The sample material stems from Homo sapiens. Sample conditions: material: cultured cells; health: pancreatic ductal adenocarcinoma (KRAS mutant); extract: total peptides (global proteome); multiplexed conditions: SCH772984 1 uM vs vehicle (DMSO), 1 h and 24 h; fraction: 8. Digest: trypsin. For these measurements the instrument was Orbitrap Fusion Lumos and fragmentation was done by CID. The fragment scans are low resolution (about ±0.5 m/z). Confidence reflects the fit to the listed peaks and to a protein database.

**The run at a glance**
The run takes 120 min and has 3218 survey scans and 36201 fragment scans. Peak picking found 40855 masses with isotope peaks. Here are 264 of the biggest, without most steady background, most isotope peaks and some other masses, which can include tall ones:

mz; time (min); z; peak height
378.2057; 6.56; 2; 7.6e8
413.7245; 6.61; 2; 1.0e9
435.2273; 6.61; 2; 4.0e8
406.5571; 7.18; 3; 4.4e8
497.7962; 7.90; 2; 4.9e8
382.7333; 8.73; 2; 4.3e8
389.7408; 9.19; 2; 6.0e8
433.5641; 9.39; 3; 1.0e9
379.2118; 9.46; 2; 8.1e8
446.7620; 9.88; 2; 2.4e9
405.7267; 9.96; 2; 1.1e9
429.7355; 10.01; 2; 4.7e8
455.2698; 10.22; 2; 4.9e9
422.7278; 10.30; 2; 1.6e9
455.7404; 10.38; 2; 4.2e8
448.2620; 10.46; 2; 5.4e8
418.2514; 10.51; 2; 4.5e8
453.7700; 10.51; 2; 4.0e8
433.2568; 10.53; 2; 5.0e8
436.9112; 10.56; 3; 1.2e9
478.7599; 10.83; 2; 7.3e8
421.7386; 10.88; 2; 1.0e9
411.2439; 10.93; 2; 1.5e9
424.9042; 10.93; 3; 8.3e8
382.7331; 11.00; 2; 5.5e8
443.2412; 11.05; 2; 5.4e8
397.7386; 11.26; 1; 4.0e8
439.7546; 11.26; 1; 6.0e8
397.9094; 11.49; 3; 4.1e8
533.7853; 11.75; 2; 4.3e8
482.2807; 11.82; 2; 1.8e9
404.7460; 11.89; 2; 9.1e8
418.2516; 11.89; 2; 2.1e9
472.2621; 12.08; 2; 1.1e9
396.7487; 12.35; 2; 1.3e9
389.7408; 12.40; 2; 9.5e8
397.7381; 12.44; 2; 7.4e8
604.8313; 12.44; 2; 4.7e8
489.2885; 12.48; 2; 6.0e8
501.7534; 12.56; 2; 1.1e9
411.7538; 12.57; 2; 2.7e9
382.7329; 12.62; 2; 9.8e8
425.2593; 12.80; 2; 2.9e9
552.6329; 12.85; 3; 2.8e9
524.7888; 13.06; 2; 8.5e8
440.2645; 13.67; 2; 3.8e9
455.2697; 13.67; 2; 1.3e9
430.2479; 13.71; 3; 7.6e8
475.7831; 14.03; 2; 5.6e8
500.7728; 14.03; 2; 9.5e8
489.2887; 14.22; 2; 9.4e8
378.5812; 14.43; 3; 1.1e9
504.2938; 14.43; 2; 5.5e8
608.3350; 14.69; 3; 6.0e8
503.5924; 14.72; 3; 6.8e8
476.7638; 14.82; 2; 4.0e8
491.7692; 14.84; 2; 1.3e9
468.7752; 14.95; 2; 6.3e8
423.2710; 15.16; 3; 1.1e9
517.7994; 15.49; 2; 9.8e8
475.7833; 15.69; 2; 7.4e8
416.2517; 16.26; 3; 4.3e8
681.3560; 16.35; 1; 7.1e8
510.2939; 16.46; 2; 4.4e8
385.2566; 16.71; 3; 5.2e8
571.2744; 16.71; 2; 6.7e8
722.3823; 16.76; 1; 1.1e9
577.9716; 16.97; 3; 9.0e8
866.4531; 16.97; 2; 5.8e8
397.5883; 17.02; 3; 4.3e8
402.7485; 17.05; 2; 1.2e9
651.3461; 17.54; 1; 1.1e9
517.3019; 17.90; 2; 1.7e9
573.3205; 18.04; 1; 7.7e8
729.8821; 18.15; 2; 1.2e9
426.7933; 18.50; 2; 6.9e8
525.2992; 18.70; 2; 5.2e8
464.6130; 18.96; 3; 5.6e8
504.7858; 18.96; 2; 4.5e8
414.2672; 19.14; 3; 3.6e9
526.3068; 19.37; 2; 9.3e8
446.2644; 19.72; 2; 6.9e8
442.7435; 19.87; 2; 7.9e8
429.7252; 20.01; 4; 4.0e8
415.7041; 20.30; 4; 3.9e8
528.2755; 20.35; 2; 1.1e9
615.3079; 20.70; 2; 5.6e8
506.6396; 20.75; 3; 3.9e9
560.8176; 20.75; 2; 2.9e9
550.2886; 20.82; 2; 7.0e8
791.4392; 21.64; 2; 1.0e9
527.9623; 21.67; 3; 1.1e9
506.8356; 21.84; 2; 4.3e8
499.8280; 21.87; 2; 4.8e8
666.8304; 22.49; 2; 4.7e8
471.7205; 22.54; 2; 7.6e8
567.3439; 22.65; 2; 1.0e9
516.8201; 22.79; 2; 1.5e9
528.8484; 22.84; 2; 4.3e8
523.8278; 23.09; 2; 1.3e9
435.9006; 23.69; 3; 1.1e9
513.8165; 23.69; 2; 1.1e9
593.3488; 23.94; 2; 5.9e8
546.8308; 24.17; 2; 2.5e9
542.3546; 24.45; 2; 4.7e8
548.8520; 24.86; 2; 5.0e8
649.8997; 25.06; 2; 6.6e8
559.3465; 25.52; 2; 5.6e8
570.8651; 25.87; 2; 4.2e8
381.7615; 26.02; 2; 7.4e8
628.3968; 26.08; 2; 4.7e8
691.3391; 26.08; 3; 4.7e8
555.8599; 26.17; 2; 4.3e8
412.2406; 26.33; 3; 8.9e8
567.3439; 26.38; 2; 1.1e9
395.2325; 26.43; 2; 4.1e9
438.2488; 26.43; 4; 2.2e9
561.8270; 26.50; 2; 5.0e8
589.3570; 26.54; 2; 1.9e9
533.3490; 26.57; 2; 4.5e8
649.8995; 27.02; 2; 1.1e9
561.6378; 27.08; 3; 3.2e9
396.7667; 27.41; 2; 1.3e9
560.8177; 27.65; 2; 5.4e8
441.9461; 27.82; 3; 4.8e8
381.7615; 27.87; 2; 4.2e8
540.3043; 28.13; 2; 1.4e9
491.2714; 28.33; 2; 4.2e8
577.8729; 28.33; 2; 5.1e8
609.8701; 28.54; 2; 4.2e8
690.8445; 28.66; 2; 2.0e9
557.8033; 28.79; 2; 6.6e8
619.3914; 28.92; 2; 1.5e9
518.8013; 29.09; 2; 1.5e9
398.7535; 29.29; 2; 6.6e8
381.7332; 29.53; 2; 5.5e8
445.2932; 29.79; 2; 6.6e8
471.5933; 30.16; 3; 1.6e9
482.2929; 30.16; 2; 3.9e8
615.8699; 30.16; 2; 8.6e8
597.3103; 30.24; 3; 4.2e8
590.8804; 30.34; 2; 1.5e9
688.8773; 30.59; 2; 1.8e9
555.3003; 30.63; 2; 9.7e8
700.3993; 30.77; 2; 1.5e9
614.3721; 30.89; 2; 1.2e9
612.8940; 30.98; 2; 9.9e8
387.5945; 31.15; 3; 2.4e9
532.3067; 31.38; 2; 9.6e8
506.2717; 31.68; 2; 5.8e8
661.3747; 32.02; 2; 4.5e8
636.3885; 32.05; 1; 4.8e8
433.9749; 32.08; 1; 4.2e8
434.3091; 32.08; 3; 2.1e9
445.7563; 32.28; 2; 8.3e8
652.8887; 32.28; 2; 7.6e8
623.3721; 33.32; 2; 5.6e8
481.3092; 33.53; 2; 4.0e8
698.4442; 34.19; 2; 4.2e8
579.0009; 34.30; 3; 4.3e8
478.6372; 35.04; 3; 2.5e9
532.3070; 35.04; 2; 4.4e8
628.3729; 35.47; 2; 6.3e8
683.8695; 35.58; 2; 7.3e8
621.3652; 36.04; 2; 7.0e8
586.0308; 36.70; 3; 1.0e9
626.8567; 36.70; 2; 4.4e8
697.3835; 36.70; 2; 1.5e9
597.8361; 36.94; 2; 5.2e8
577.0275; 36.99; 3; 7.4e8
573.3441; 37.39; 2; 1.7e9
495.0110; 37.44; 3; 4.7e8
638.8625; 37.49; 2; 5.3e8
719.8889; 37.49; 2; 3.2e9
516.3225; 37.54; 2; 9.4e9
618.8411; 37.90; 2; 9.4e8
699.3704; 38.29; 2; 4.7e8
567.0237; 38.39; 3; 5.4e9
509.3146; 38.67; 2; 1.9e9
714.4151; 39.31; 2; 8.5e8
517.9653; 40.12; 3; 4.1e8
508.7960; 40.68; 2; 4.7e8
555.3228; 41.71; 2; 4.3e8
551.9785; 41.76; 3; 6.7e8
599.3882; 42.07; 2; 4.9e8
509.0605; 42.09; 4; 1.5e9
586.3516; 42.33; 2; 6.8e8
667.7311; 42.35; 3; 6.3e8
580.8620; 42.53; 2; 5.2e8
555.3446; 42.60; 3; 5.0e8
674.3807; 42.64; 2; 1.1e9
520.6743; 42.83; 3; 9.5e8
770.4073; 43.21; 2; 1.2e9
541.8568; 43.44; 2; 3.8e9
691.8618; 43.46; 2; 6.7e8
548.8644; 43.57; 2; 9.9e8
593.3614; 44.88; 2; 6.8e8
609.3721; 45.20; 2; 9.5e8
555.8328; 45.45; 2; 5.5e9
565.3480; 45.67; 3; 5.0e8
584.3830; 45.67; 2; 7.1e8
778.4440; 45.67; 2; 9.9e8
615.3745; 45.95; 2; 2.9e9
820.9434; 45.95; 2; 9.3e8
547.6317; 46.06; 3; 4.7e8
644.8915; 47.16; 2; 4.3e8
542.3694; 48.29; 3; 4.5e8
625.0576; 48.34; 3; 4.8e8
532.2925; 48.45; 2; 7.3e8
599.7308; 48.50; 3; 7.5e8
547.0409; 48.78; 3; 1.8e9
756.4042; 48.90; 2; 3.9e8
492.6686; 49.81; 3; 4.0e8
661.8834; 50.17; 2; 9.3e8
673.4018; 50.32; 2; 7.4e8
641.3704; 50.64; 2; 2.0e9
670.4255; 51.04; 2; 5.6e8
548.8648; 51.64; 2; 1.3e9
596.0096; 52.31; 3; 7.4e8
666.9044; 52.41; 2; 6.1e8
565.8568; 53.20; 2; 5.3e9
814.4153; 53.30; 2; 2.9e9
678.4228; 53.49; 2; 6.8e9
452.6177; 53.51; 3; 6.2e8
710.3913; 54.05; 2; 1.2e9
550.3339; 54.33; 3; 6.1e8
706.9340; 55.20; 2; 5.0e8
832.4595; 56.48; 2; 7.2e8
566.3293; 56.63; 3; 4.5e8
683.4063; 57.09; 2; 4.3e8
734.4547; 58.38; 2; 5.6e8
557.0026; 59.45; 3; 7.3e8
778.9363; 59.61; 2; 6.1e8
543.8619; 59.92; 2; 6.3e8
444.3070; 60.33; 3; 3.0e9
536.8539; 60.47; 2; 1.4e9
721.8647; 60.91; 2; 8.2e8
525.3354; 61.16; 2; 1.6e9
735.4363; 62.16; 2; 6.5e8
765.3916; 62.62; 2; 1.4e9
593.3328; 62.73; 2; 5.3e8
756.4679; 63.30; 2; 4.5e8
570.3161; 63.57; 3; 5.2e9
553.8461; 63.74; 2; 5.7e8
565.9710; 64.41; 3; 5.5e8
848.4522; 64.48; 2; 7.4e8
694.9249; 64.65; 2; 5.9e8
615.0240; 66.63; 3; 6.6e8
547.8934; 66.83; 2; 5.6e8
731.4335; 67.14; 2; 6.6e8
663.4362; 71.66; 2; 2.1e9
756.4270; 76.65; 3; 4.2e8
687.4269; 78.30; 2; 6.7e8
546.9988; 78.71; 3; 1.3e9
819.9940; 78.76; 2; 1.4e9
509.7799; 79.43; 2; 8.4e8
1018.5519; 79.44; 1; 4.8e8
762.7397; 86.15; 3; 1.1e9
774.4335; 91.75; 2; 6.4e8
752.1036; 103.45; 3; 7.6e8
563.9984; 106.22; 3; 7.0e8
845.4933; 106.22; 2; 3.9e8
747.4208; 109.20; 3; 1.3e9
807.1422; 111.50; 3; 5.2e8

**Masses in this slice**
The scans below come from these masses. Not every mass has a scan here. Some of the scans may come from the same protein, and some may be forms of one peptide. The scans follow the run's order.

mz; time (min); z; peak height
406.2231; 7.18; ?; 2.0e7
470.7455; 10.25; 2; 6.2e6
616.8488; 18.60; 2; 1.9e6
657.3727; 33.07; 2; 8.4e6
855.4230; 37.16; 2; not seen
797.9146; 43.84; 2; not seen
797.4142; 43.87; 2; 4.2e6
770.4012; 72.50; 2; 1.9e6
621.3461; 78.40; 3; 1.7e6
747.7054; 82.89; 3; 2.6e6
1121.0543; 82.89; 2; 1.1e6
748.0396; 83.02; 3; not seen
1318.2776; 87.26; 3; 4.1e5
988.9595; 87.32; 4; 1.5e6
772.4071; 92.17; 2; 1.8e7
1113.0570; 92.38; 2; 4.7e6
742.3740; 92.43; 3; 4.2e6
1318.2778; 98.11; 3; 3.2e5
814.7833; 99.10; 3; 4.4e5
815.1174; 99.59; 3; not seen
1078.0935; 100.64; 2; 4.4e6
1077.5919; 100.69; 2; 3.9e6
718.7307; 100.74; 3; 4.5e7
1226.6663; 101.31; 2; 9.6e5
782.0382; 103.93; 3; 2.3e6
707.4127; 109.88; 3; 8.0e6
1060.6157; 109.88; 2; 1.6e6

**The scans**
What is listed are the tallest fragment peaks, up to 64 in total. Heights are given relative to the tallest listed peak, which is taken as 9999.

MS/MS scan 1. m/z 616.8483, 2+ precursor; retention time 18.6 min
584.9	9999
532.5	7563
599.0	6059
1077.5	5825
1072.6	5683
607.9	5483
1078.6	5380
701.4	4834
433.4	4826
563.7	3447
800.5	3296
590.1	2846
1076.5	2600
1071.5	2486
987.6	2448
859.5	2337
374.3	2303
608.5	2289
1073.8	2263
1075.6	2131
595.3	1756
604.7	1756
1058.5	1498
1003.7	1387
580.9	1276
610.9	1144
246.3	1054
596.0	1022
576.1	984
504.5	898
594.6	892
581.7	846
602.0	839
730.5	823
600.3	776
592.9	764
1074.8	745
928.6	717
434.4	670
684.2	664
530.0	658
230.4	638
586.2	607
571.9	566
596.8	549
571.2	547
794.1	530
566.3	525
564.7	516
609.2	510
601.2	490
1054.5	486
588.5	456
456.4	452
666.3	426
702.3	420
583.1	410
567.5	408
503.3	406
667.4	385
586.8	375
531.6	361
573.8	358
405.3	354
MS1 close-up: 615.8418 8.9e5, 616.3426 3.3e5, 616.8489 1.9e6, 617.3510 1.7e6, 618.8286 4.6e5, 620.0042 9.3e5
Matched peaks: 246.3 y2 +AR; 374.3 y3 +Q; 503.3 y4 +E; 701.4 y6 +PT; 800.5 y7 +V; 433.4 b1 +(+304.21)-Q; 532.5 b2 +V; 730.5 b4 +PT; 859.5 b5 +E; 987.6 b6 +Q; 1058.5 b7 +A; 405.3 a1; 504.5 a2; 607.9 p-H2O²⁺; 434.4 b1 isotope; 702.3 y6 isotope
Peptide: (+304.21)-QVPTEQAR
Certainty: very strong
Protein: Ras-related protein Rab-40C (RAB40C, Q96S21)

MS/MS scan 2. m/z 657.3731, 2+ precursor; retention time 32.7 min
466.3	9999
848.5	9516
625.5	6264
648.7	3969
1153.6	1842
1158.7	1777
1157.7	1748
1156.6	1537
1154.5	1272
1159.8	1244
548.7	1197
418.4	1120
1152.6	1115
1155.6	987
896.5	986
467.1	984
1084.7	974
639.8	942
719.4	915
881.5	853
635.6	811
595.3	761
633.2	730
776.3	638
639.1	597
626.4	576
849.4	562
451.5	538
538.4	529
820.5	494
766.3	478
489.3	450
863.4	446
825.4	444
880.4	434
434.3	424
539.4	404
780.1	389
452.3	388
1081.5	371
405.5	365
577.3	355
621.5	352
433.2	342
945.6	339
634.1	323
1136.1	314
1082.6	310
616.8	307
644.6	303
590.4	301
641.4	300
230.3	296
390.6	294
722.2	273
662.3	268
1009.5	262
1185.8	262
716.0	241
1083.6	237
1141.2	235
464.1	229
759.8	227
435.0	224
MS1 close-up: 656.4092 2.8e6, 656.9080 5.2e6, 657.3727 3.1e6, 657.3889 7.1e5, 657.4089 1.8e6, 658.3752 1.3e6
Matched peaks: 466.3 y4; 595.3 y5 +E; 825.4 y7 +TE; 896.5 y8 +A; 418.4 b1 +(+304.21)-L; 489.3 b2 +A; 590.4 b3 +T; 719.4 b4 +E; 848.5 b5 +E; 945.6 b6 +P; 577.3 y5-H2O; 820.5 a5; 648.7 p-H2O²⁺; 467.1 y4 isotope; 849.4 b5 isotope
Peptide: (+304.21)-LATEEPPPR
Certainty: very strong
Protein: CUB domain-containing protein 1 (CDCP1, Q9H5V8)

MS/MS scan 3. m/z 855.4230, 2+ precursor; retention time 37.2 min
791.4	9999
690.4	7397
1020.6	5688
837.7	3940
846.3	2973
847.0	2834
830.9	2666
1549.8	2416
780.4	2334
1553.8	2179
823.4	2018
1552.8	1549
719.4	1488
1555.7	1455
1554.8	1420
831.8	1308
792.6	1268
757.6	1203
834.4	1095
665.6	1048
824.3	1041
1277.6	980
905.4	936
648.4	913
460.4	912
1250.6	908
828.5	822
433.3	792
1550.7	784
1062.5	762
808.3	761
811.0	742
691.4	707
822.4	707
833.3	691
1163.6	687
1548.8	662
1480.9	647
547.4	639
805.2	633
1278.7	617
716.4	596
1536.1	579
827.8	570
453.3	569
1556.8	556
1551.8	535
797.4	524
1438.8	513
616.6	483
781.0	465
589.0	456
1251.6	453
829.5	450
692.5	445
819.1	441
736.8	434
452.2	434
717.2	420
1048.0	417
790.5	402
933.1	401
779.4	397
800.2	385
Matched peaks: 460.4 y4; 690.4 y6 +TE; 1062.5 y9 +AWD; 1163.6 y10 +T; 1277.6 y11 +N; 433.3 b1 +(+304.21)-Q; 547.4 b2 +N; 648.4 b3 +T; 719.4 b4 +A; 905.4 b5 +W; 1020.6 b6 +D; 1250.6 b8 +TE; 1438.8 b10 +TS; 846.3 p-H2O²⁺; 1251.6 b8 isotope; 1278.7 y11 isotope
Peptide: (+304.21)-QNTAWDTETSPR
Certainty: very strong
Protein: Trinucleotide repeat-containing gene 6A protein (TNRC6A, Q8NDV7)

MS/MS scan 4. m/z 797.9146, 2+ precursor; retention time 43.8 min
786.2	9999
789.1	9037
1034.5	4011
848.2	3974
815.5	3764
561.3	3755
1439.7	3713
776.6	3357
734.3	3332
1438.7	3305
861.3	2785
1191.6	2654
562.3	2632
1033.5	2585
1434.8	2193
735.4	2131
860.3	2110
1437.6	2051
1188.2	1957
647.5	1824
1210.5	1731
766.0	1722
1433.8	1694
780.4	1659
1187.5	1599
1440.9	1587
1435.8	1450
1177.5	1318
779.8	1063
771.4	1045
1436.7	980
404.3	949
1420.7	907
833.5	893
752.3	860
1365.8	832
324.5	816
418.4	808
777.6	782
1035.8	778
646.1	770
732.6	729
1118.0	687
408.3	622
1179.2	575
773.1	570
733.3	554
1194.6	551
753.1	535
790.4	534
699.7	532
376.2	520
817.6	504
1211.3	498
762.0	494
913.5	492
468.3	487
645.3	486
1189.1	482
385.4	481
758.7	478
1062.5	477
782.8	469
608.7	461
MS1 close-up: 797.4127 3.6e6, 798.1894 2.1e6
Matched peaks: none made
Peptide: no confident match

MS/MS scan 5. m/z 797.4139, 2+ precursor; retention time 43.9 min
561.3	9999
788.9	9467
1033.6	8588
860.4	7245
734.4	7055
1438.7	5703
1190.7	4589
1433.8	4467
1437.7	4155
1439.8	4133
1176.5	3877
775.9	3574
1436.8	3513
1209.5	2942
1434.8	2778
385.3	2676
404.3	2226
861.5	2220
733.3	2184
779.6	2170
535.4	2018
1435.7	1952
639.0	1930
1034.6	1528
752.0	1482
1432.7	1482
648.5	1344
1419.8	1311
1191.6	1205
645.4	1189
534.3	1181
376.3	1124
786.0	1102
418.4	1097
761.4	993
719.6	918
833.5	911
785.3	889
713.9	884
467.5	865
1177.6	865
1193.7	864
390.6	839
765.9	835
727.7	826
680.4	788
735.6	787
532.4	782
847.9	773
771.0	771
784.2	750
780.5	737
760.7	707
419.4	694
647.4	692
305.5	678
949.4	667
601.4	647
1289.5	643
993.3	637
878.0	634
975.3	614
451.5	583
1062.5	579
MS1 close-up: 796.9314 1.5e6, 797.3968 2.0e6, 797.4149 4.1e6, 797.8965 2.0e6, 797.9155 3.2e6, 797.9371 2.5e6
Matched peaks: 385.3 y3 +PLR; 761.4 y6 +C(+57.02)SE; 860.4 y7 +V; 1190.7 y10 +TND; 404.3 b1 +(+304.21)-V; 734.4 b4 +TND; 833.5 b5 +V; 1209.5 b8 +C(+57.02)SE; 1419.8 b10 +PL; 1062.5 b7-H2O; 1289.5 b9-NH3; 376.3 a1; 788.9 p-H2O²⁺; 735.6 b4 isotope; 861.5 y7 isotope; 1191.6 y10 isotope
Peptide: (+304.21)-VTNDVC(+57.02)SEPLR
Certainty: very strong
Protein: Latent-transforming growth factor beta-binding protein 2 (LTBP2, Q14767)

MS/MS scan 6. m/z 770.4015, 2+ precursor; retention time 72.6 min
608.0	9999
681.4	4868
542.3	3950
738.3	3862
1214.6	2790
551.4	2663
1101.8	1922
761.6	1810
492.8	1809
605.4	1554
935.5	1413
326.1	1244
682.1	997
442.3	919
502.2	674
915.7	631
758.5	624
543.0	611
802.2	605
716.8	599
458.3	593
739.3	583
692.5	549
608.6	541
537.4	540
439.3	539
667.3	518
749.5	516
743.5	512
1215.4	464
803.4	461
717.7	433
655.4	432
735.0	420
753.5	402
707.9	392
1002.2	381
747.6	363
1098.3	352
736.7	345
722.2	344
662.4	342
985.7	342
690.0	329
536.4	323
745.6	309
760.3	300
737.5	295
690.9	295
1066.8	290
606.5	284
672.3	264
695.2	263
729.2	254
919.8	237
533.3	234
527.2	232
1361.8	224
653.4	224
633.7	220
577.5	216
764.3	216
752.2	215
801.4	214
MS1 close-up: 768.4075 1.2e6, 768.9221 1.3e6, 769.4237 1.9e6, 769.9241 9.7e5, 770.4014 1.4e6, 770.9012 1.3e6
Matched peaks: 326.1 y2 +FC(+57.02); 439.3 y3 +I; 935.5 y8; 442.3 b1 +(+304.21)-H; 605.4 b2 +Y; 801.4 b4 +PV; 915.7 b5 +N; 1101.8 b7 +SV; 551.4 b7²⁺; 1214.6 b8 +I; 608.0 b8²⁺; 1361.8 b9 +F; 681.4 b9²⁺; 985.7 b6-NH3; 542.3 b7-H2O²⁺; 761.6 p-H2O²⁺; 606.5 b2 isotope
Peptide: (+304.21)-HYPVNSVIFC(+57.02)
Certainty: very strong
Protein: Tensin-3 (TNS3, Q68CZ2)

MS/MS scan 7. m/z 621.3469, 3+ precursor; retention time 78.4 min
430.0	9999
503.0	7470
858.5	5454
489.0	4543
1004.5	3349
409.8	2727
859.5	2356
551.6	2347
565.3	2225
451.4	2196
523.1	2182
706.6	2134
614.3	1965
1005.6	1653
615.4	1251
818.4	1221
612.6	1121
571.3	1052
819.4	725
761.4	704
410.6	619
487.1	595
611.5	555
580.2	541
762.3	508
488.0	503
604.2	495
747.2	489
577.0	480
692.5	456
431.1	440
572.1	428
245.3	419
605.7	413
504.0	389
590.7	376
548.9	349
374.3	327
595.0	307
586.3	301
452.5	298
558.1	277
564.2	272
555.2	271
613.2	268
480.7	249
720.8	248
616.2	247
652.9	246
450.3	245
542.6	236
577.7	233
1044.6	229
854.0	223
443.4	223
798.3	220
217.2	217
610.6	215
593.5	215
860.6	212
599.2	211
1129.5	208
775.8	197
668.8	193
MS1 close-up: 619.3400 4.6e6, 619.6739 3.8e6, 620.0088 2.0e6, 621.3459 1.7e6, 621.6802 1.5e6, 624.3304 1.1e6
Matched peaks: 451.4 y1 +K(+304.21); 614.3 y2 +Y; 761.4 y3 +F; 858.5 y4 +P; 430.0 y4²⁺; 1044.6 y5 +W; 523.1 y5²⁺; 818.4 b5; 409.8 b5²⁺; 1004.5 b6 +W; 503.0 b6²⁺; 551.6 b7²⁺ +P; 706.6 b9²⁺ +FY; 452.5 y1 isotope; 819.4 b5 isotope; 859.5 y4 isotope; 1005.6 b6 isotope
Peptide: (+304.21)-HAAYAWPFYK(+304.21)
Certainty: very strong
Protein: Bromodomain-containing protein 2 (BRD2, P25440) (or a close relative)

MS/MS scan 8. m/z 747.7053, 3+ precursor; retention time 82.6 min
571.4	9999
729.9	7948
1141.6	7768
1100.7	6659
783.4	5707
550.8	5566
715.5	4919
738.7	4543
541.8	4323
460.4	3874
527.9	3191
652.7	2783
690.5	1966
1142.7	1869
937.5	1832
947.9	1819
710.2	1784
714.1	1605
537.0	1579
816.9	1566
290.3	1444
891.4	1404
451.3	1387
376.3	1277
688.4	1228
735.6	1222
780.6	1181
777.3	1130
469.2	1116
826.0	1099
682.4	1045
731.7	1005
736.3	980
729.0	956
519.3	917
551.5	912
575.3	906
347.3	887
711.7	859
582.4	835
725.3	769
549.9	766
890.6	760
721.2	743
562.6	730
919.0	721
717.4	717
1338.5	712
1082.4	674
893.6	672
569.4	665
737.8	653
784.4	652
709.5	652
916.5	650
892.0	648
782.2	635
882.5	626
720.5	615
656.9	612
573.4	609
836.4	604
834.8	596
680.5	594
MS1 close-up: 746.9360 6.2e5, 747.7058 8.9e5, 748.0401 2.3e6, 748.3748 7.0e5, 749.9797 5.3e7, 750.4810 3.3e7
Matched peaks: 347.3 y3 +DGR; 460.4 y4 +I; 573.4 y5 +I; 688.4 y6 +D; 916.5 y8 +DL; 1141.6 y10 +PQ; 571.4 y10²⁺; 652.7 y11²⁺ +Y; 729.9 y13²⁺ +PG; 780.6 y14²⁺ +T; 682.4 b3 +(+304.21)-ETM(+15.99); 783.4 b4 +T; 937.5 b6 +PG; 469.2 b6²⁺; 1100.7 b7 +Y; 550.8 b7²⁺; 777.3 b11²⁺; 834.8 b12²⁺ +D; 891.4 b13²⁺ +I; 947.9 b14²⁺ +I; 826.0 b12-H2O²⁺; 882.5 b13-H2O²⁺; 1142.7 y10 isotope
Peptide: (+304.21)-ETM(+15.99)TPGYPQDLDIIDGR
Certainty: very strong
Protein: Tensin-3 (TNS3, Q68CZ2)

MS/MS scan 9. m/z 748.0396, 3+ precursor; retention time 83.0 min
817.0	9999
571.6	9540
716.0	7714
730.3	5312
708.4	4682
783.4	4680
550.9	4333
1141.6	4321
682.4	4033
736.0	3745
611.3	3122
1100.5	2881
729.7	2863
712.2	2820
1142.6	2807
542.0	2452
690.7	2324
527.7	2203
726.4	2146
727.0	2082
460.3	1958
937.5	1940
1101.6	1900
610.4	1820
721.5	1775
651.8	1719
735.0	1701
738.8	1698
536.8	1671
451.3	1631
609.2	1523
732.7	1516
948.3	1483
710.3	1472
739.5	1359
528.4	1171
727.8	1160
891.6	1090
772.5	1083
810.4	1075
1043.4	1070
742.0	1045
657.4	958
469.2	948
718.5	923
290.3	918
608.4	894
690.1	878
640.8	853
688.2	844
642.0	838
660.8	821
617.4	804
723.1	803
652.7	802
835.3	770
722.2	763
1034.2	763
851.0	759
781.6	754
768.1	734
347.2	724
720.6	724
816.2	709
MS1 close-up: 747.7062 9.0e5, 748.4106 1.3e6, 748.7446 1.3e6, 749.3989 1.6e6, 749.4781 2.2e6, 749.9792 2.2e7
Matched peaks: 347.2 y3 +DGR; 460.3 y4 +I; 688.2 y6 +DI; 1141.6 y10; 571.6 y10²⁺; 730.3 y13²⁺ +PGY; 682.4 b3 +(+304.21)-ETM(+15.99); 783.4 b4 +T; 937.5 b6 +PG; 1100.5 b7 +Y; 550.9 b7²⁺; 835.3 b12²⁺; 891.6 b13²⁺ +I; 1034.2 b16²⁺ +IDG; 742.0 p-H2O³⁺; 1101.6 b7 isotope; 1142.6 y10 isotope
Peptide: (+304.21)-ETM(+15.99)TPGYPQDLDIIDGR selected as M+1
Certainty: moderate
Protein: Tensin-3 (TNS3, Q68CZ2), if the peptide is right

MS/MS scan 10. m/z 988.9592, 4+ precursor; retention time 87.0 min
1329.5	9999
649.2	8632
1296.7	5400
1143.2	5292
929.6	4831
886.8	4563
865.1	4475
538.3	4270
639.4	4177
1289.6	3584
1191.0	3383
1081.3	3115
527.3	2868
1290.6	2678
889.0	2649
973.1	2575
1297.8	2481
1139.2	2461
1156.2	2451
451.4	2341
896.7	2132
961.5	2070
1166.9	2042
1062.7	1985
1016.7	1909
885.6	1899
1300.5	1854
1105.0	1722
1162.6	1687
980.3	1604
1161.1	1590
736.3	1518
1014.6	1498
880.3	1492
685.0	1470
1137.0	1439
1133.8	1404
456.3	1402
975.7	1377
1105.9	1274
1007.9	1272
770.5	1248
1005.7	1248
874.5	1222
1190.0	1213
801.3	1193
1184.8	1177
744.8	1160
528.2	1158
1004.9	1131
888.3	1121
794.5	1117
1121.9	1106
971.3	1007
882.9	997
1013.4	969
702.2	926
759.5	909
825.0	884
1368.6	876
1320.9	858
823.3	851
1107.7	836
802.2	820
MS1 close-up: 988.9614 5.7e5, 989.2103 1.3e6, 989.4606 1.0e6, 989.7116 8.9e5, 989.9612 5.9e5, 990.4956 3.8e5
Matched peaks: 451.4 y1 +K(+304.21); 538.3 y2 +S; 639.4 y3 +T; 770.5 y4 +M; 885.6 y5 +D; 1014.6 y6 +E; 1296.7 y9 +PNA; 865.1 y10²⁺ +K(+304.21); 929.6 y11²⁺ +E; 973.1 y12²⁺ +S; 1016.7 y13²⁺ +S; 1081.3 y14²⁺ +E; 1143.2 y25³⁺; 456.3 b5; 527.3 b6 +A; 801.3 b8 +NC(+57.02); 1289.6 b12; 961.5 b18²⁺; 1004.9 b19²⁺ +S; 1329.5 b22²⁺ +SEK(+304.21); 1368.6 b23-H2O²⁺; 528.2 b6 isotope; 1290.6 b12 isotope; 1297.8 y9 isotope
Peptide: (+42.01)-AAAEAANC(+57.02)IM(+15.99)EVSC(+57.02)GQAESSEK(+304.21)PNAEDMTSK(+304.21)
Certainty: very strong
Protein: Isoform 3 of Protein arginine N-methyltransferase 1 (PRMT1, Q99873-3) (or a close relative)

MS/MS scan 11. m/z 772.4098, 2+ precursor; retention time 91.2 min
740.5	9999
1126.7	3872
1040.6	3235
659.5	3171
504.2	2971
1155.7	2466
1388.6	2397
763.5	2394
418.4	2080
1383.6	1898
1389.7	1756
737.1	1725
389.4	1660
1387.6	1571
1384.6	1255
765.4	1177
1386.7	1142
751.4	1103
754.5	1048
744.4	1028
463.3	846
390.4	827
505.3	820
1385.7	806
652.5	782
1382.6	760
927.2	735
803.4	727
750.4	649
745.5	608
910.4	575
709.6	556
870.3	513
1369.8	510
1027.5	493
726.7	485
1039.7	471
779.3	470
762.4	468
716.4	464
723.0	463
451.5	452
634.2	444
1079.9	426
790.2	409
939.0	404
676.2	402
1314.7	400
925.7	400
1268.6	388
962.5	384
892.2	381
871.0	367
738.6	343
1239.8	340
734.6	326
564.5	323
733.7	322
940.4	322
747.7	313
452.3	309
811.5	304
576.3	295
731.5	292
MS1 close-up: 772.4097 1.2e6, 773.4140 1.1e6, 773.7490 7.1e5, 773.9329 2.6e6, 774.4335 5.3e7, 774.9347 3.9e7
Matched peaks: 389.4 y3 +LTR; 504.2 y4 +D; 779.3 y6 +C(+57.02)D; 1039.7 y8 +FL; 1126.7 y9 +S; 418.4 b1 +(+304.21)-I; 652.5 b3 +SF; 765.4 b4 +L; 925.7 b5 +C(+57.02); 1040.6 b6 +D; 1155.7 b7 +D; 1268.6 b8 +L; 1369.8 b9 +T; 762.4 y6-NH3; 747.7 b4-H2O; 763.5 p-H2O²⁺
Peptide: (+304.21)-ISFLC(+57.02)DDLTR
Certainty: very strong
Protein: CUB domain-containing protein 1 (CDCP1, Q9H5V8)

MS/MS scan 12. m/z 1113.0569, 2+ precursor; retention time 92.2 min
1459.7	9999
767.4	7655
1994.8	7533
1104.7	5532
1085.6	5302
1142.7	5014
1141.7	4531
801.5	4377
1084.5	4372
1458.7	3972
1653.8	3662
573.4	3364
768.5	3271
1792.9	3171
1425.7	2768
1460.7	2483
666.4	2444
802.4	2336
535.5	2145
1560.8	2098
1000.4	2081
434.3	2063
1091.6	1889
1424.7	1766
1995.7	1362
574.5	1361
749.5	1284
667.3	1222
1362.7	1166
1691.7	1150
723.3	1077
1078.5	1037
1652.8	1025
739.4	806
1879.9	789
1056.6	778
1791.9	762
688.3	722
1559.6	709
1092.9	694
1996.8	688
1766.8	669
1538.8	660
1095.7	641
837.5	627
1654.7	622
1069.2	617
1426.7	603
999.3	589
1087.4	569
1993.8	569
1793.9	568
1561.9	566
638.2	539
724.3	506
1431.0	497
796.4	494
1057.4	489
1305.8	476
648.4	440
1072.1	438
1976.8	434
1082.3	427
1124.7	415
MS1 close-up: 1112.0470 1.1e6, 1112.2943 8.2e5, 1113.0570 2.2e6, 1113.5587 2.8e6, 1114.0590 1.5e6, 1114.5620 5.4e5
Relative to scan 8, the neutral mass is about 15.99 Da lighter. The peaks in common include scan 8's y5, y6 and y10. Shifted by that mass: that scan's b3 to 666.4, b4 to 767.4, b7 to 1084.5.
Matched peaks: 573.4 y5; 688.3 y6 +D; 801.5 y7 +L; 1141.7 y10 +PQD; 1458.7 y13 +PGY; 1791.9 y16 +TMT; 434.3 b1 +(+304.21)-E; 535.5 b2 +T; 666.4 b3 +M; 767.4 b4 +T; 1084.5 b7 +PGY; 1424.7 b10 +PQD; 1652.8 b12 +LD; 1124.7 y10-NH3; 648.4 b3-H2O; 749.5 b4-H2O; 638.2 a3; 739.4 a4; 1056.6 a7; 574.5 y5 isotope; 667.3 b3 isotope; 768.5 b4 isotope; 802.4 y7 isotope
Peptide: (+304.21)-ETMTPGYPQDLDIIDGR
Certainty: very strong
Protein: Tensin-3 (TNS3, Q68CZ2)

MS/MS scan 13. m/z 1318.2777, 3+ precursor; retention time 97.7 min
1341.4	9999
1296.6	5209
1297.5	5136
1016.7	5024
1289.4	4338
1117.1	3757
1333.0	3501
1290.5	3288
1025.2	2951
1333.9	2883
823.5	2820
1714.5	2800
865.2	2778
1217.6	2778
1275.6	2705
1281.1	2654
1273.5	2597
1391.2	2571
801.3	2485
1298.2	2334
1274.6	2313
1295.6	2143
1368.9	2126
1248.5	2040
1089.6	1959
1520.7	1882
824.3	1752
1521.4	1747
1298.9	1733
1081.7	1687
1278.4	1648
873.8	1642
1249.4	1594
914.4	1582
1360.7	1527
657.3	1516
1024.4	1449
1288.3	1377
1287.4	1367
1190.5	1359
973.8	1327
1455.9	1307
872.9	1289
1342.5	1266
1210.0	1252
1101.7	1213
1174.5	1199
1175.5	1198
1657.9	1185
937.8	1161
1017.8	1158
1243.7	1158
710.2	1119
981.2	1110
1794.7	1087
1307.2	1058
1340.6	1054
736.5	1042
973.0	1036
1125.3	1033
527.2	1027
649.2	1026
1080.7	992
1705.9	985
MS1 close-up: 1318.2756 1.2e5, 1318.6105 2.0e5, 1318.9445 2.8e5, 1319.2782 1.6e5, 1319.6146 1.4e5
Matched peaks: 1101.7 y7; 872.9 y10²⁺ +K(+304.21)PN; 937.8 y11²⁺ +E; 981.2 y12²⁺ +S; 1340.6 y19²⁺; 1190.5 y27³⁺; 527.2 b6; 801.3 b8 +NC(+57.02); 914.4 b9 +I; 1174.5 b11 +ME; 1273.5 b12 +V; 1520.7 b14 +SC(+57.02); 1705.9 b16 +GQ; 1657.9 b28²⁺; 1295.6 y9-NH3; 1360.7 b13 or b23-H2O²⁺; 1274.6 b12 isotope
Peptide: (+42.01)-AAAEAANC(+57.02)IMEVSC(+57.02)GQAESSEK(+304.21)PNAEDM(+15.99)TSK(+304.21)
Certainty: moderate
Also possible: (+42.01)-AAAEAANC(+57.02)IM(+15.99)EVSC(+57.02)GQAESSEK(+304.21)PNAEDMTSK(+304.21), very weak
Protein: Isoform 3 of Protein arginine N-methyltransferase 1 (PRMT1, Q99873-3) (or a close relative)

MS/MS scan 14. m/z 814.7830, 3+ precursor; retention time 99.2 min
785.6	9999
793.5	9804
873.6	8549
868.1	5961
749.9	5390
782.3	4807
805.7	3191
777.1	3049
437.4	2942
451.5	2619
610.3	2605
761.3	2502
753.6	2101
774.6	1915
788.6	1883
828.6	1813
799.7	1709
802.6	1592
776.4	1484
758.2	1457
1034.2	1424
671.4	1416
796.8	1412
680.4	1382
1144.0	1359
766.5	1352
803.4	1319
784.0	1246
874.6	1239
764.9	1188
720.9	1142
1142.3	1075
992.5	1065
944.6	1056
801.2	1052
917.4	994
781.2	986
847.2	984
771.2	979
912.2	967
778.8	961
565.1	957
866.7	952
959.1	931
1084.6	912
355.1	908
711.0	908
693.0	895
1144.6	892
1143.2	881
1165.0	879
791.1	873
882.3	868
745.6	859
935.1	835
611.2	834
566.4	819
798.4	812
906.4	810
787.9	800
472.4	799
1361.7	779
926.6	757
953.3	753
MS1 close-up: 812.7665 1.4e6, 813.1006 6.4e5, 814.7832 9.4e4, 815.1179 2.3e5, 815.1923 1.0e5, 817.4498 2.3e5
Matched peaks: 451.5 y1 +K(+304.21); 566.4 y2 +D; 873.6 y5 +PPL; 437.4 y5²⁺; 944.6 y6 +A; 711.0 y10²⁺; 882.3 y13²⁺ +VGW; 680.4 b3 +(+304.21)-IM(+15.99)D; 1361.7 b9; 749.9 b10²⁺ +H; 785.6 b11²⁺ +A; 926.6 y6-H2O; 776.4 y4 or b11-H2O²⁺; 874.6 y5 isotope
Peptide: (+304.21)-IM(+15.99)DVGWPELHAPPLDK(+304.21)
Certainty: very strong
Protein: Tensin-3 (TNS3, Q68CZ2)

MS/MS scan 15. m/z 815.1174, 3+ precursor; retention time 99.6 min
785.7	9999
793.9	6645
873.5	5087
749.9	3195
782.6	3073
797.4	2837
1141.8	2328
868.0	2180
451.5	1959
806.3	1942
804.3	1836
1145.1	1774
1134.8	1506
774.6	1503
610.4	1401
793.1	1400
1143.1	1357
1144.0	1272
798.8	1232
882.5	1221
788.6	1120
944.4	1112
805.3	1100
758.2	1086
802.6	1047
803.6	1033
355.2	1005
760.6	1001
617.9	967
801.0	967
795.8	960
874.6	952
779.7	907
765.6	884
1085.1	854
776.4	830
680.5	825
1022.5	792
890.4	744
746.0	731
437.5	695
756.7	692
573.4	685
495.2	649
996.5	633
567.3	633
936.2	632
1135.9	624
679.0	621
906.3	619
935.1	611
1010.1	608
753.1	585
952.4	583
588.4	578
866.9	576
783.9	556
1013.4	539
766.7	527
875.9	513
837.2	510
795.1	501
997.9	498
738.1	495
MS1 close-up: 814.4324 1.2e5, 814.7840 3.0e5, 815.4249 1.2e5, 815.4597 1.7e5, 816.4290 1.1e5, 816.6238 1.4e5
Matched peaks: 451.5 y1 +K(+304.21); 776.4 y4 +PLD; 873.5 y5 +P; 944.4 y6 +A; 804.3 y11²⁺; 680.5 b3 +(+304.21)-IM(+15.99)D; 1022.5 b6 +VGW; 749.9 b10²⁺; 785.7 b11²⁺ +A; 996.5 b15²⁺; 882.5 b13²⁺ or y13²⁺; 874.6 y5 isotope
Peptide: (+304.21)-IM(+15.99)DVGWPELHAPPLDK(+304.21) selected as M+1
Certainty: very strong
Protein: Tensin-3 (TNS3, Q68CZ2)

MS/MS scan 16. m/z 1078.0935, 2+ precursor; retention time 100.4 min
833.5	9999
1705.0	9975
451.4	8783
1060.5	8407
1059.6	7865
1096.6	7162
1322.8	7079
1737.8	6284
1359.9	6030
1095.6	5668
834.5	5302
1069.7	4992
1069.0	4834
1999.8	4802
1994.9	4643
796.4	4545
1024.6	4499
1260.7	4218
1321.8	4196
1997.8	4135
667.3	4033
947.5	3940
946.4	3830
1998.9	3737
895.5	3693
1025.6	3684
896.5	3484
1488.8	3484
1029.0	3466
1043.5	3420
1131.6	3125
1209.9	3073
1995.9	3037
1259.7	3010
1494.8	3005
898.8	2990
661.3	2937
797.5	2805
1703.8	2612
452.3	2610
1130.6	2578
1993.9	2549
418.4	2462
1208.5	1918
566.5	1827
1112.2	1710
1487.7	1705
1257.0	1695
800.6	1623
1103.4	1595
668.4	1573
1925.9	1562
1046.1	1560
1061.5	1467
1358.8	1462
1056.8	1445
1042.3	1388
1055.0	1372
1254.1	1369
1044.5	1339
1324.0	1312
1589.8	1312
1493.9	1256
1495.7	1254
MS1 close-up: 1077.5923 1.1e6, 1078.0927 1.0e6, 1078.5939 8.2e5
Matched peaks: 451.4 y1 +K(+304.21); 566.5 y2 +D; 667.3 y3 +T; 796.4 y4 +E; 895.5 y5 +V; 1024.6 y6 +E; 1095.6 y7 +A; 1208.5 y8 +I; 1321.8 y9 +L; 1493.9 y11 +GD; 418.4 b1 +(+304.21)-I; 661.3 b3 +NE; 833.5 b5 +GD; 946.4 b6 +L; 1059.6 b7 +I; 1130.6 b8 +A; 1259.7 b9 +E; 1358.8 b10 +V; 1487.7 b11 +E; 1703.8 b13 +TD; 1069.0 p-H2O²⁺; 452.3 y1 isotope; 668.4 y3 isotope; 797.5 y4 isotope; 834.5 b5 isotope; 1025.6 y6 isotope
Peptide: (+304.21)-INEGDLIAEVETDK(+304.21) selected as M+1
Certainty: very strong
Protein: Dihydrolipoyllysine-residue acetyltransferase component of pyruvate dehydrogenase complex, mitochondrial (DLAT, P10515)

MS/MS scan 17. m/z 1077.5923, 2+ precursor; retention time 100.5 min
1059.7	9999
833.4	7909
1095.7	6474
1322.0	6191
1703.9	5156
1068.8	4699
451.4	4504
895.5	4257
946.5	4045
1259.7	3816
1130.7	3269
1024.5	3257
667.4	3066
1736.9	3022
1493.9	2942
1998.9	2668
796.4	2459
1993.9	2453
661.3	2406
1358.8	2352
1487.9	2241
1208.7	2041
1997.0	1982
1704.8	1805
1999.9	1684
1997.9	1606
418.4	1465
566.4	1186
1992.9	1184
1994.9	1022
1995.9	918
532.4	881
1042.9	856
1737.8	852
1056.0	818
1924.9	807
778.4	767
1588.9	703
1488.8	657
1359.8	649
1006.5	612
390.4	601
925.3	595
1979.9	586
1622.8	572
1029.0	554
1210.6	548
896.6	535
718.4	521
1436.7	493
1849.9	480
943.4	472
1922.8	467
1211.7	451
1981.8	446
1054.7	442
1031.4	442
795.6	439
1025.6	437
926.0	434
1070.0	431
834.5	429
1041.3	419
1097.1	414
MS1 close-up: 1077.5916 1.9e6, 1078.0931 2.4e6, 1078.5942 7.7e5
Matched peaks: 451.4 y1 +K(+304.21); 566.4 y2 +D; 667.4 y3 +T; 796.4 y4 +E; 895.5 y5 +V; 1024.5 y6 +E; 1095.7 y7 +A; 1208.7 y8 +I; 1322.0 y9 +L; 1436.7 y10 +D; 1493.9 y11 +G; 1622.8 y12 +E; 1736.9 y13 +N; 418.4 b1 +(+304.21)-I; 532.4 b2 +N; 661.3 b3 +E; 718.4 b4 +G; 833.4 b5 +D; 946.5 b6 +L; 1059.7 b7 +I; 1130.7 b8 +A; 1259.7 b9 +E; 1358.8 b10 +V; 1487.9 b11 +E; 1588.9 b12 +T; 1703.9 b13 +D; 778.4 y4-H2O; 1006.5 y6-H2O; 390.4 a1; 1068.8 p-H2O²⁺; 834.5 b5 isotope; 896.6 y5 isotope; 1025.6 y6 isotope; 1359.8 b10 isotope; 1488.8 b11 isotope; 1704.8 b13 isotope; 1737.8 y13 isotope
Peptide: (+304.21)-INEGDLIAEVETDK(+304.21)
Certainty: very strong
Protein: Dihydrolipoyllysine-residue acetyltransferase component of pyruvate dehydrogenase complex, mitochondrial (DLAT, P10515)

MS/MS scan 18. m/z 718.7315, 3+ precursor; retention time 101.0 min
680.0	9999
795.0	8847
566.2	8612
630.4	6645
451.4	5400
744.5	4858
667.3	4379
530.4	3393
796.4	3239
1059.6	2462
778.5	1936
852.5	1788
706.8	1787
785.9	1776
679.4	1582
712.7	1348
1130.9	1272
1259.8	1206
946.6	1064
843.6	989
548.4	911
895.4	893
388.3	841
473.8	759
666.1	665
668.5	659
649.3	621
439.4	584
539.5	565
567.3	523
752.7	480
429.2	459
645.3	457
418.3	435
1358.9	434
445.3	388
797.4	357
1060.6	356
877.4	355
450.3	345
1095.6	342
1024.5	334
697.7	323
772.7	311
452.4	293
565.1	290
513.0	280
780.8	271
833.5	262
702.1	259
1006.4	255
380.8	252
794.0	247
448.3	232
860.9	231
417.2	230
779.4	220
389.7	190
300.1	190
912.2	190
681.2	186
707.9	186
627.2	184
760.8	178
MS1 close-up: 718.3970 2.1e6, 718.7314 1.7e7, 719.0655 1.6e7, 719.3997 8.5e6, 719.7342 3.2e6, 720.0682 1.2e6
The same neutral mass as scan 17, in a different charge state. The peaks in common include that scan's b9, b10, y1, y3, y4, y5, y6 and y7.
Matched peaks: 451.4 y1 +K(+304.21); 667.3 y3 +TD; 796.4 y4 +E; 895.4 y5 +V; 448.3 y5²⁺; 1024.5 y6 +E; 513.0 y6²⁺; 1095.6 y7 +A; 418.3 b1 +(+304.21)-I; 833.5 b5; 946.6 b6 +L; 1059.6 b7 +I; 530.4 b7²⁺; 1130.9 b8 +A; 1259.8 b9 +E; 630.4 b9²⁺; 1358.9 b10 +V; 680.0 b10²⁺; 744.5 b11²⁺ +E; 795.0 b12²⁺ +T; 852.5 b13²⁺ +D; 649.3 y3-H2O; 778.5 y4-H2O; 877.4 y5-H2O; 785.9 b12-H2O²⁺; 843.6 b13-H2O²⁺; 548.4 y7²⁺ or y2-H2O; 566.2 y2 or b8²⁺; 712.7 p-H2O³⁺; 452.4 y1 isotope; 668.5 y3 isotope; 797.4 y4 isotope; 1060.6 b7 isotope
Peptide: (+304.21)-INEGDLIAEVETDK(+304.21)
Certainty: very strong
Protein: Dihydrolipoyllysine-residue acetyltransferase component of pyruvate dehydrogenase complex, mitochondrial (DLAT, P10515)

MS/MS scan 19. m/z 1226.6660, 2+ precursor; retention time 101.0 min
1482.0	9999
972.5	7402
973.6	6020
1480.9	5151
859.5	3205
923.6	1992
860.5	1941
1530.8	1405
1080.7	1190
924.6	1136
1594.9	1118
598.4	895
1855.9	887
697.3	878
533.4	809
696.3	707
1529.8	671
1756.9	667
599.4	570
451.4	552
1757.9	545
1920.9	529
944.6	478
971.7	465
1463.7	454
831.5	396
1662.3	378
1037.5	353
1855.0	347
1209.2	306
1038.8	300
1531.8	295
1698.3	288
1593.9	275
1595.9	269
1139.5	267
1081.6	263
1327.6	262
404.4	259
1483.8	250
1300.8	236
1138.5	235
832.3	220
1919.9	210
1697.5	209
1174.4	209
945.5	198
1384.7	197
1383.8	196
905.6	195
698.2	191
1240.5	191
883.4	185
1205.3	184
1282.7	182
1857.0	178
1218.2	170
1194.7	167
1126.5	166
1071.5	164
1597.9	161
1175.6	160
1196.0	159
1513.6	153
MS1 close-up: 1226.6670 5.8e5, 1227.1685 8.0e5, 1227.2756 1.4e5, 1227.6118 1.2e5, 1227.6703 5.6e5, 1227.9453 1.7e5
Matched peaks: 451.4 y1 +K(+304.21); 598.4 y2 +F; 697.3 y3 +V; 923.6 y5 +PE; 1037.5 y6 +N; 1138.5 y7 +T; 1480.9 y11; 1593.9 y12 +I; 1756.9 y13 +Y; 1919.9 y14 +Y; 404.4 b1 +(+304.21)-V; 533.4 b2 +E; 696.3 b3 +Y; 859.5 b4 +Y; 972.5 b5 +I; 1529.8 b11; 1855.0 b14 +PEV; 1463.7 y11-NH3; 831.5 a4; 944.6 a5; 698.2 y3 isotope; 860.5 b4 isotope; 924.6 y5 isotope; 1757.9 y13 isotope
Peptide: (+304.21)-VEYYIPGSTTNPEVFK(+304.21)
Certainty: very strong
Protein: CUB domain-containing protein 1 (CDCP1, Q9H5V8)

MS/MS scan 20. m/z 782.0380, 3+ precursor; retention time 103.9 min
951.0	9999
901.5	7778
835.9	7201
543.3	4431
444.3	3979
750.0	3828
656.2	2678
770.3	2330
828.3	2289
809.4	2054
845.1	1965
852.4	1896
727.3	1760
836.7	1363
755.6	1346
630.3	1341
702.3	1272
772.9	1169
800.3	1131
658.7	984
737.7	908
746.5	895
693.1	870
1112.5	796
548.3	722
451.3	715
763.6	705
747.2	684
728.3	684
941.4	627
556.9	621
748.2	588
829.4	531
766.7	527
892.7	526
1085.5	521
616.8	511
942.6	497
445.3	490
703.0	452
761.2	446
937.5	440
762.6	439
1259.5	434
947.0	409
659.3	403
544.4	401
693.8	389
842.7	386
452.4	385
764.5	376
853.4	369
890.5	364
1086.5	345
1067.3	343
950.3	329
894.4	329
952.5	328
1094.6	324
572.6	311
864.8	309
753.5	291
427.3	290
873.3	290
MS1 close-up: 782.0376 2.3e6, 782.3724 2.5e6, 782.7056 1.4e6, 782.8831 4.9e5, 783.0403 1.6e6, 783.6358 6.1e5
Matched peaks: 444.3 y3 +C(+57.02)QH; 656.2 y5 +LV; 727.3 y6 +A; 828.3 y7 +T; 941.4 y8 +L; 1085.5 y10 +GS; 616.8 y11²⁺ +F; 852.4 b5; 1112.5 b7 +PY; 1259.5 b8 +F; 630.3 b8²⁺; 658.7 b9²⁺ +G; 702.3 b10²⁺ +S; 809.4 b12²⁺ +LT; 845.1 b13²⁺ +A; 901.5 b14²⁺ +L; 951.0 b15²⁺ +V; 1094.6 b7-H2O; 750.0 b11-H2O²⁺; 800.3 b12-H2O²⁺; 835.9 b13-H2O²⁺; 543.3 y4 or y10²⁺; 445.3 y3 isotope; 728.3 y6 isotope; 829.4 y7 isotope; 853.4 b5 isotope; 1086.5 y10 isotope
Peptide: (+304.21)-GC(+57.02)SNEPYFGSLTALVC(+57.02)QH
Certainty: very strong
Protein: Tensin-3 (TNS3, Q68CZ2)

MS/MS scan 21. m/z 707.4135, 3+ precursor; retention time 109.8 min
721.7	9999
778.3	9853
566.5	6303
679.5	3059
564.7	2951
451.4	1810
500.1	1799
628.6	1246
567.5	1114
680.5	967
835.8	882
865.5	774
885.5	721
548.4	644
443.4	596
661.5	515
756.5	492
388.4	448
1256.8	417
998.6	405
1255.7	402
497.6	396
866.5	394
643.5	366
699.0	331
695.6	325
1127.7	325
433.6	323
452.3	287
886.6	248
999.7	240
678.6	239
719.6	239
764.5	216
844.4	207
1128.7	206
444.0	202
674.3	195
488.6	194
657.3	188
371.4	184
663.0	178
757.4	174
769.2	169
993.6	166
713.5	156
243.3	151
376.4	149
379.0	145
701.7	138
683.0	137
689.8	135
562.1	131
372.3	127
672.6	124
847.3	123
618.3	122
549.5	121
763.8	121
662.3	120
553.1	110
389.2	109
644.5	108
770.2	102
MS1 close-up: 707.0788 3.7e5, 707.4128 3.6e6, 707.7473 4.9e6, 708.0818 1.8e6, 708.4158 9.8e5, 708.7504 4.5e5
Matched peaks: 451.4 y1 +K(+304.21); 566.5 y2 +D; 679.5 y3 +I; 865.5 y4 +W; 844.4 y11²⁺; 643.5 b4; 756.5 b5 +L; 885.5 b6 +E; 443.4 b6²⁺; 998.6 b7 +L; 500.1 b7²⁺; 1127.7 b8 +E; 564.7 b8²⁺; 1255.7 b9 +Q; 628.6 b9²⁺; 721.7 b10²⁺ +W; 778.3 b11²⁺ +I; 548.4 y2-H2O; 661.5 y3-H2O; 835.8 b12²⁺ or y11-H2O²⁺; 452.3 y1 isotope; 549.5 y2-H2O isotope; 567.5 y2 isotope; 644.5 b4 isotope; 662.3 y3-H2O isotope; 680.5 y3 isotope; 757.4 b5 isotope; 866.5 y4 isotope; 886.6 b6 isotope; 999.7 b7 isotope; 1128.7 b8 isotope
Peptide: (+304.21)-AGPILELEQWIDK(+304.21)
Certainty: very strong
Protein: Corrinoid adenosyltransferase MMAB (MMAB, Q96EY8)

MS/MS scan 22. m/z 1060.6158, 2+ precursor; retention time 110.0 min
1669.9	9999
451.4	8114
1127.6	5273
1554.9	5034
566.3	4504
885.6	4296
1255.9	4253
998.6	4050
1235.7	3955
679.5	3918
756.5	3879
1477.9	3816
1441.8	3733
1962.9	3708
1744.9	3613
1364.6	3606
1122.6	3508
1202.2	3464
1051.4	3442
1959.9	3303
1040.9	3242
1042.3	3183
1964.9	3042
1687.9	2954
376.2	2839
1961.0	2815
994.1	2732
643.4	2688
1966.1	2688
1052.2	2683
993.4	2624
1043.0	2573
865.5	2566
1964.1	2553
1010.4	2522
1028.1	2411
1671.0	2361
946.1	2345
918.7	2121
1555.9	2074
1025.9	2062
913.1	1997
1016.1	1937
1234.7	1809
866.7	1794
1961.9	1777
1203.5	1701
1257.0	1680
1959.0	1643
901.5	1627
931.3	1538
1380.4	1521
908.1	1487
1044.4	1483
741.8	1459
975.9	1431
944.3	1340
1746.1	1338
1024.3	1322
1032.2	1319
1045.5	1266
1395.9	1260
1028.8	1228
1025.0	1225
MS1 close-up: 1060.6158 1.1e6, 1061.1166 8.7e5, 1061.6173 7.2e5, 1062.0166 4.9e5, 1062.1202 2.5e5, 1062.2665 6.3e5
Same neutral mass as scan 21, in a different charge state and at about the same time. Shared peaks include that scan's b5, b6, b7, b8, y1, y2, y3 and y4.
Matched peaks: 451.4 y1 +K(+304.21); 566.3 y2 +D; 679.5 y3 +I; 865.5 y4 +W; 993.4 y5 +Q; 1122.6 y6 +E; 1235.7 y7 +L; 1364.6 y8 +E; 1477.9 y9 +L; 1687.9 y11 +PI; 1744.9 y12 +G; 376.2 b1 +(+304.21)-A; 643.4 b4 +GPI; 756.5 b5 +L; 885.6 b6 +E; 998.6 b7 +L; 1127.6 b8 +E; 1441.8 b10 +QW; 1554.9 b11 +I; 1669.9 b12 +D; 1051.4 p-H2O²⁺; 866.7 y4 isotope; 1555.9 b11 isotope; 1671.0 b12 isotope; 1746.1 y12 isotope
Peptide: (+304.21)-AGPILELEQWIDK(+304.21)
Certainty: very strong
Protein: Corrinoid adenosyltransferase MMAB (MMAB, Q96EY8)

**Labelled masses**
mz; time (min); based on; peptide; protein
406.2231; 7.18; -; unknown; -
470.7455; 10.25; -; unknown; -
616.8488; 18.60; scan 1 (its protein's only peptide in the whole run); (+304.21)-QVPTEQAR; RAB40C (rests on one peptide)
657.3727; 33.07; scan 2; (+304.21)-LATEEPPPR; CDCP1
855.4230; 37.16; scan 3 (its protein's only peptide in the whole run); (+304.21)-QNTAWDTETSPR; TNRC6A (rests on one peptide)
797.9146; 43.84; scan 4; unknown; -
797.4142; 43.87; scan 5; (+304.21)-VTNDVC(+57.02)SEPLR; LTBP2
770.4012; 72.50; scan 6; (+304.21)-HYPVNSVIFC(+57.02); TNS3
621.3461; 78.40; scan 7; (+304.21)-HAAYAWPFYK(+304.21); BRD2 (or a close relative)
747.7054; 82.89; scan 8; (+304.21)-ETM(+15.99)TPGYPQDLDIIDGR; TNS3
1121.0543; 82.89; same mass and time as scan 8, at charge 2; (+304.21)-ETM(+15.99)TPGYPQDLDIIDGR; TNS3
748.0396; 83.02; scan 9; (+304.21)-ETM(+15.99)TPGYPQDLDIIDGR selected as M+1 (uncertain); TNS3, if the peptide is right
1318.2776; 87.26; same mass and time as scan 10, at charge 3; (+42.01)-AAAEAANC(+57.02)IM(+15.99)EVSC(+57.02)GQAESSEK(+304.21)PNAEDMTSK(+304.21); PRMT1 (or a close relative)
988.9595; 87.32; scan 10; (+42.01)-AAAEAANC(+57.02)IM(+15.99)EVSC(+57.02)GQAESSEK(+304.21)PNAEDMTSK(+304.21); PRMT1 (or a close relative)
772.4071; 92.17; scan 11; (+304.21)-ISFLC(+57.02)DDLTR; CDCP1
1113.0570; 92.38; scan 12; (+304.21)-ETMTPGYPQDLDIIDGR; TNS3
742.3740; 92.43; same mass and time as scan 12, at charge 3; (+304.21)-ETMTPGYPQDLDIIDGR; TNS3
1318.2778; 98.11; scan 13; (+42.01)-AAAEAANC(+57.02)IMEVSC(+57.02)GQAESSEK(+304.21)PNAEDM(+15.99)TSK(+304.21) (site uncertain); PRMT1 (or a close relative)
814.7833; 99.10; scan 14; (+304.21)-IM(+15.99)DVGWPELHAPPLDK(+304.21); TNS3
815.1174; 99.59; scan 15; (+304.21)-IM(+15.99)DVGWPELHAPPLDK(+304.21) selected as M+1; TNS3
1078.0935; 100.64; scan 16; (+304.21)-INEGDLIAEVETDK(+304.21) selected as M+1; DLAT
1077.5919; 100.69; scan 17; (+304.21)-INEGDLIAEVETDK(+304.21); DLAT
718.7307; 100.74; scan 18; (+304.21)-INEGDLIAEVETDK(+304.21); DLAT
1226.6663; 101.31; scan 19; (+304.21)-VEYYIPGSTTNPEVFK(+304.21); CDCP1
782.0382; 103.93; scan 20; (+304.21)-GC(+57.02)SNEPYFGSLTALVC(+57.02)QH; TNS3
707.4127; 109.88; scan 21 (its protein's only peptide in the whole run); (+304.21)-AGPILELEQWIDK(+304.21); MMAB (rests on one peptide)
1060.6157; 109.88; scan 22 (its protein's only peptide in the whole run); (+304.21)-AGPILELEQWIDK(+304.21); MMAB (rests on one peptide)

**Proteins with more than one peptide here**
- Scans 2, 11 and 19: 3 peptides of CUB domain-containing protein 1 (CDCP1, Q9H5V8). These scans cover residues 281-296, 397-406 and 788-796 of its 836 residues.
- Scans 6, 8, 12, 14, 15 and 20: 4 peptides of Tensin-3 (TNS3, Q68CZ2). These scans cover residues 68-83, 817-833, 1250-1267 and 1372-1381 of its 1445 residues. Scan 9 may belong here too.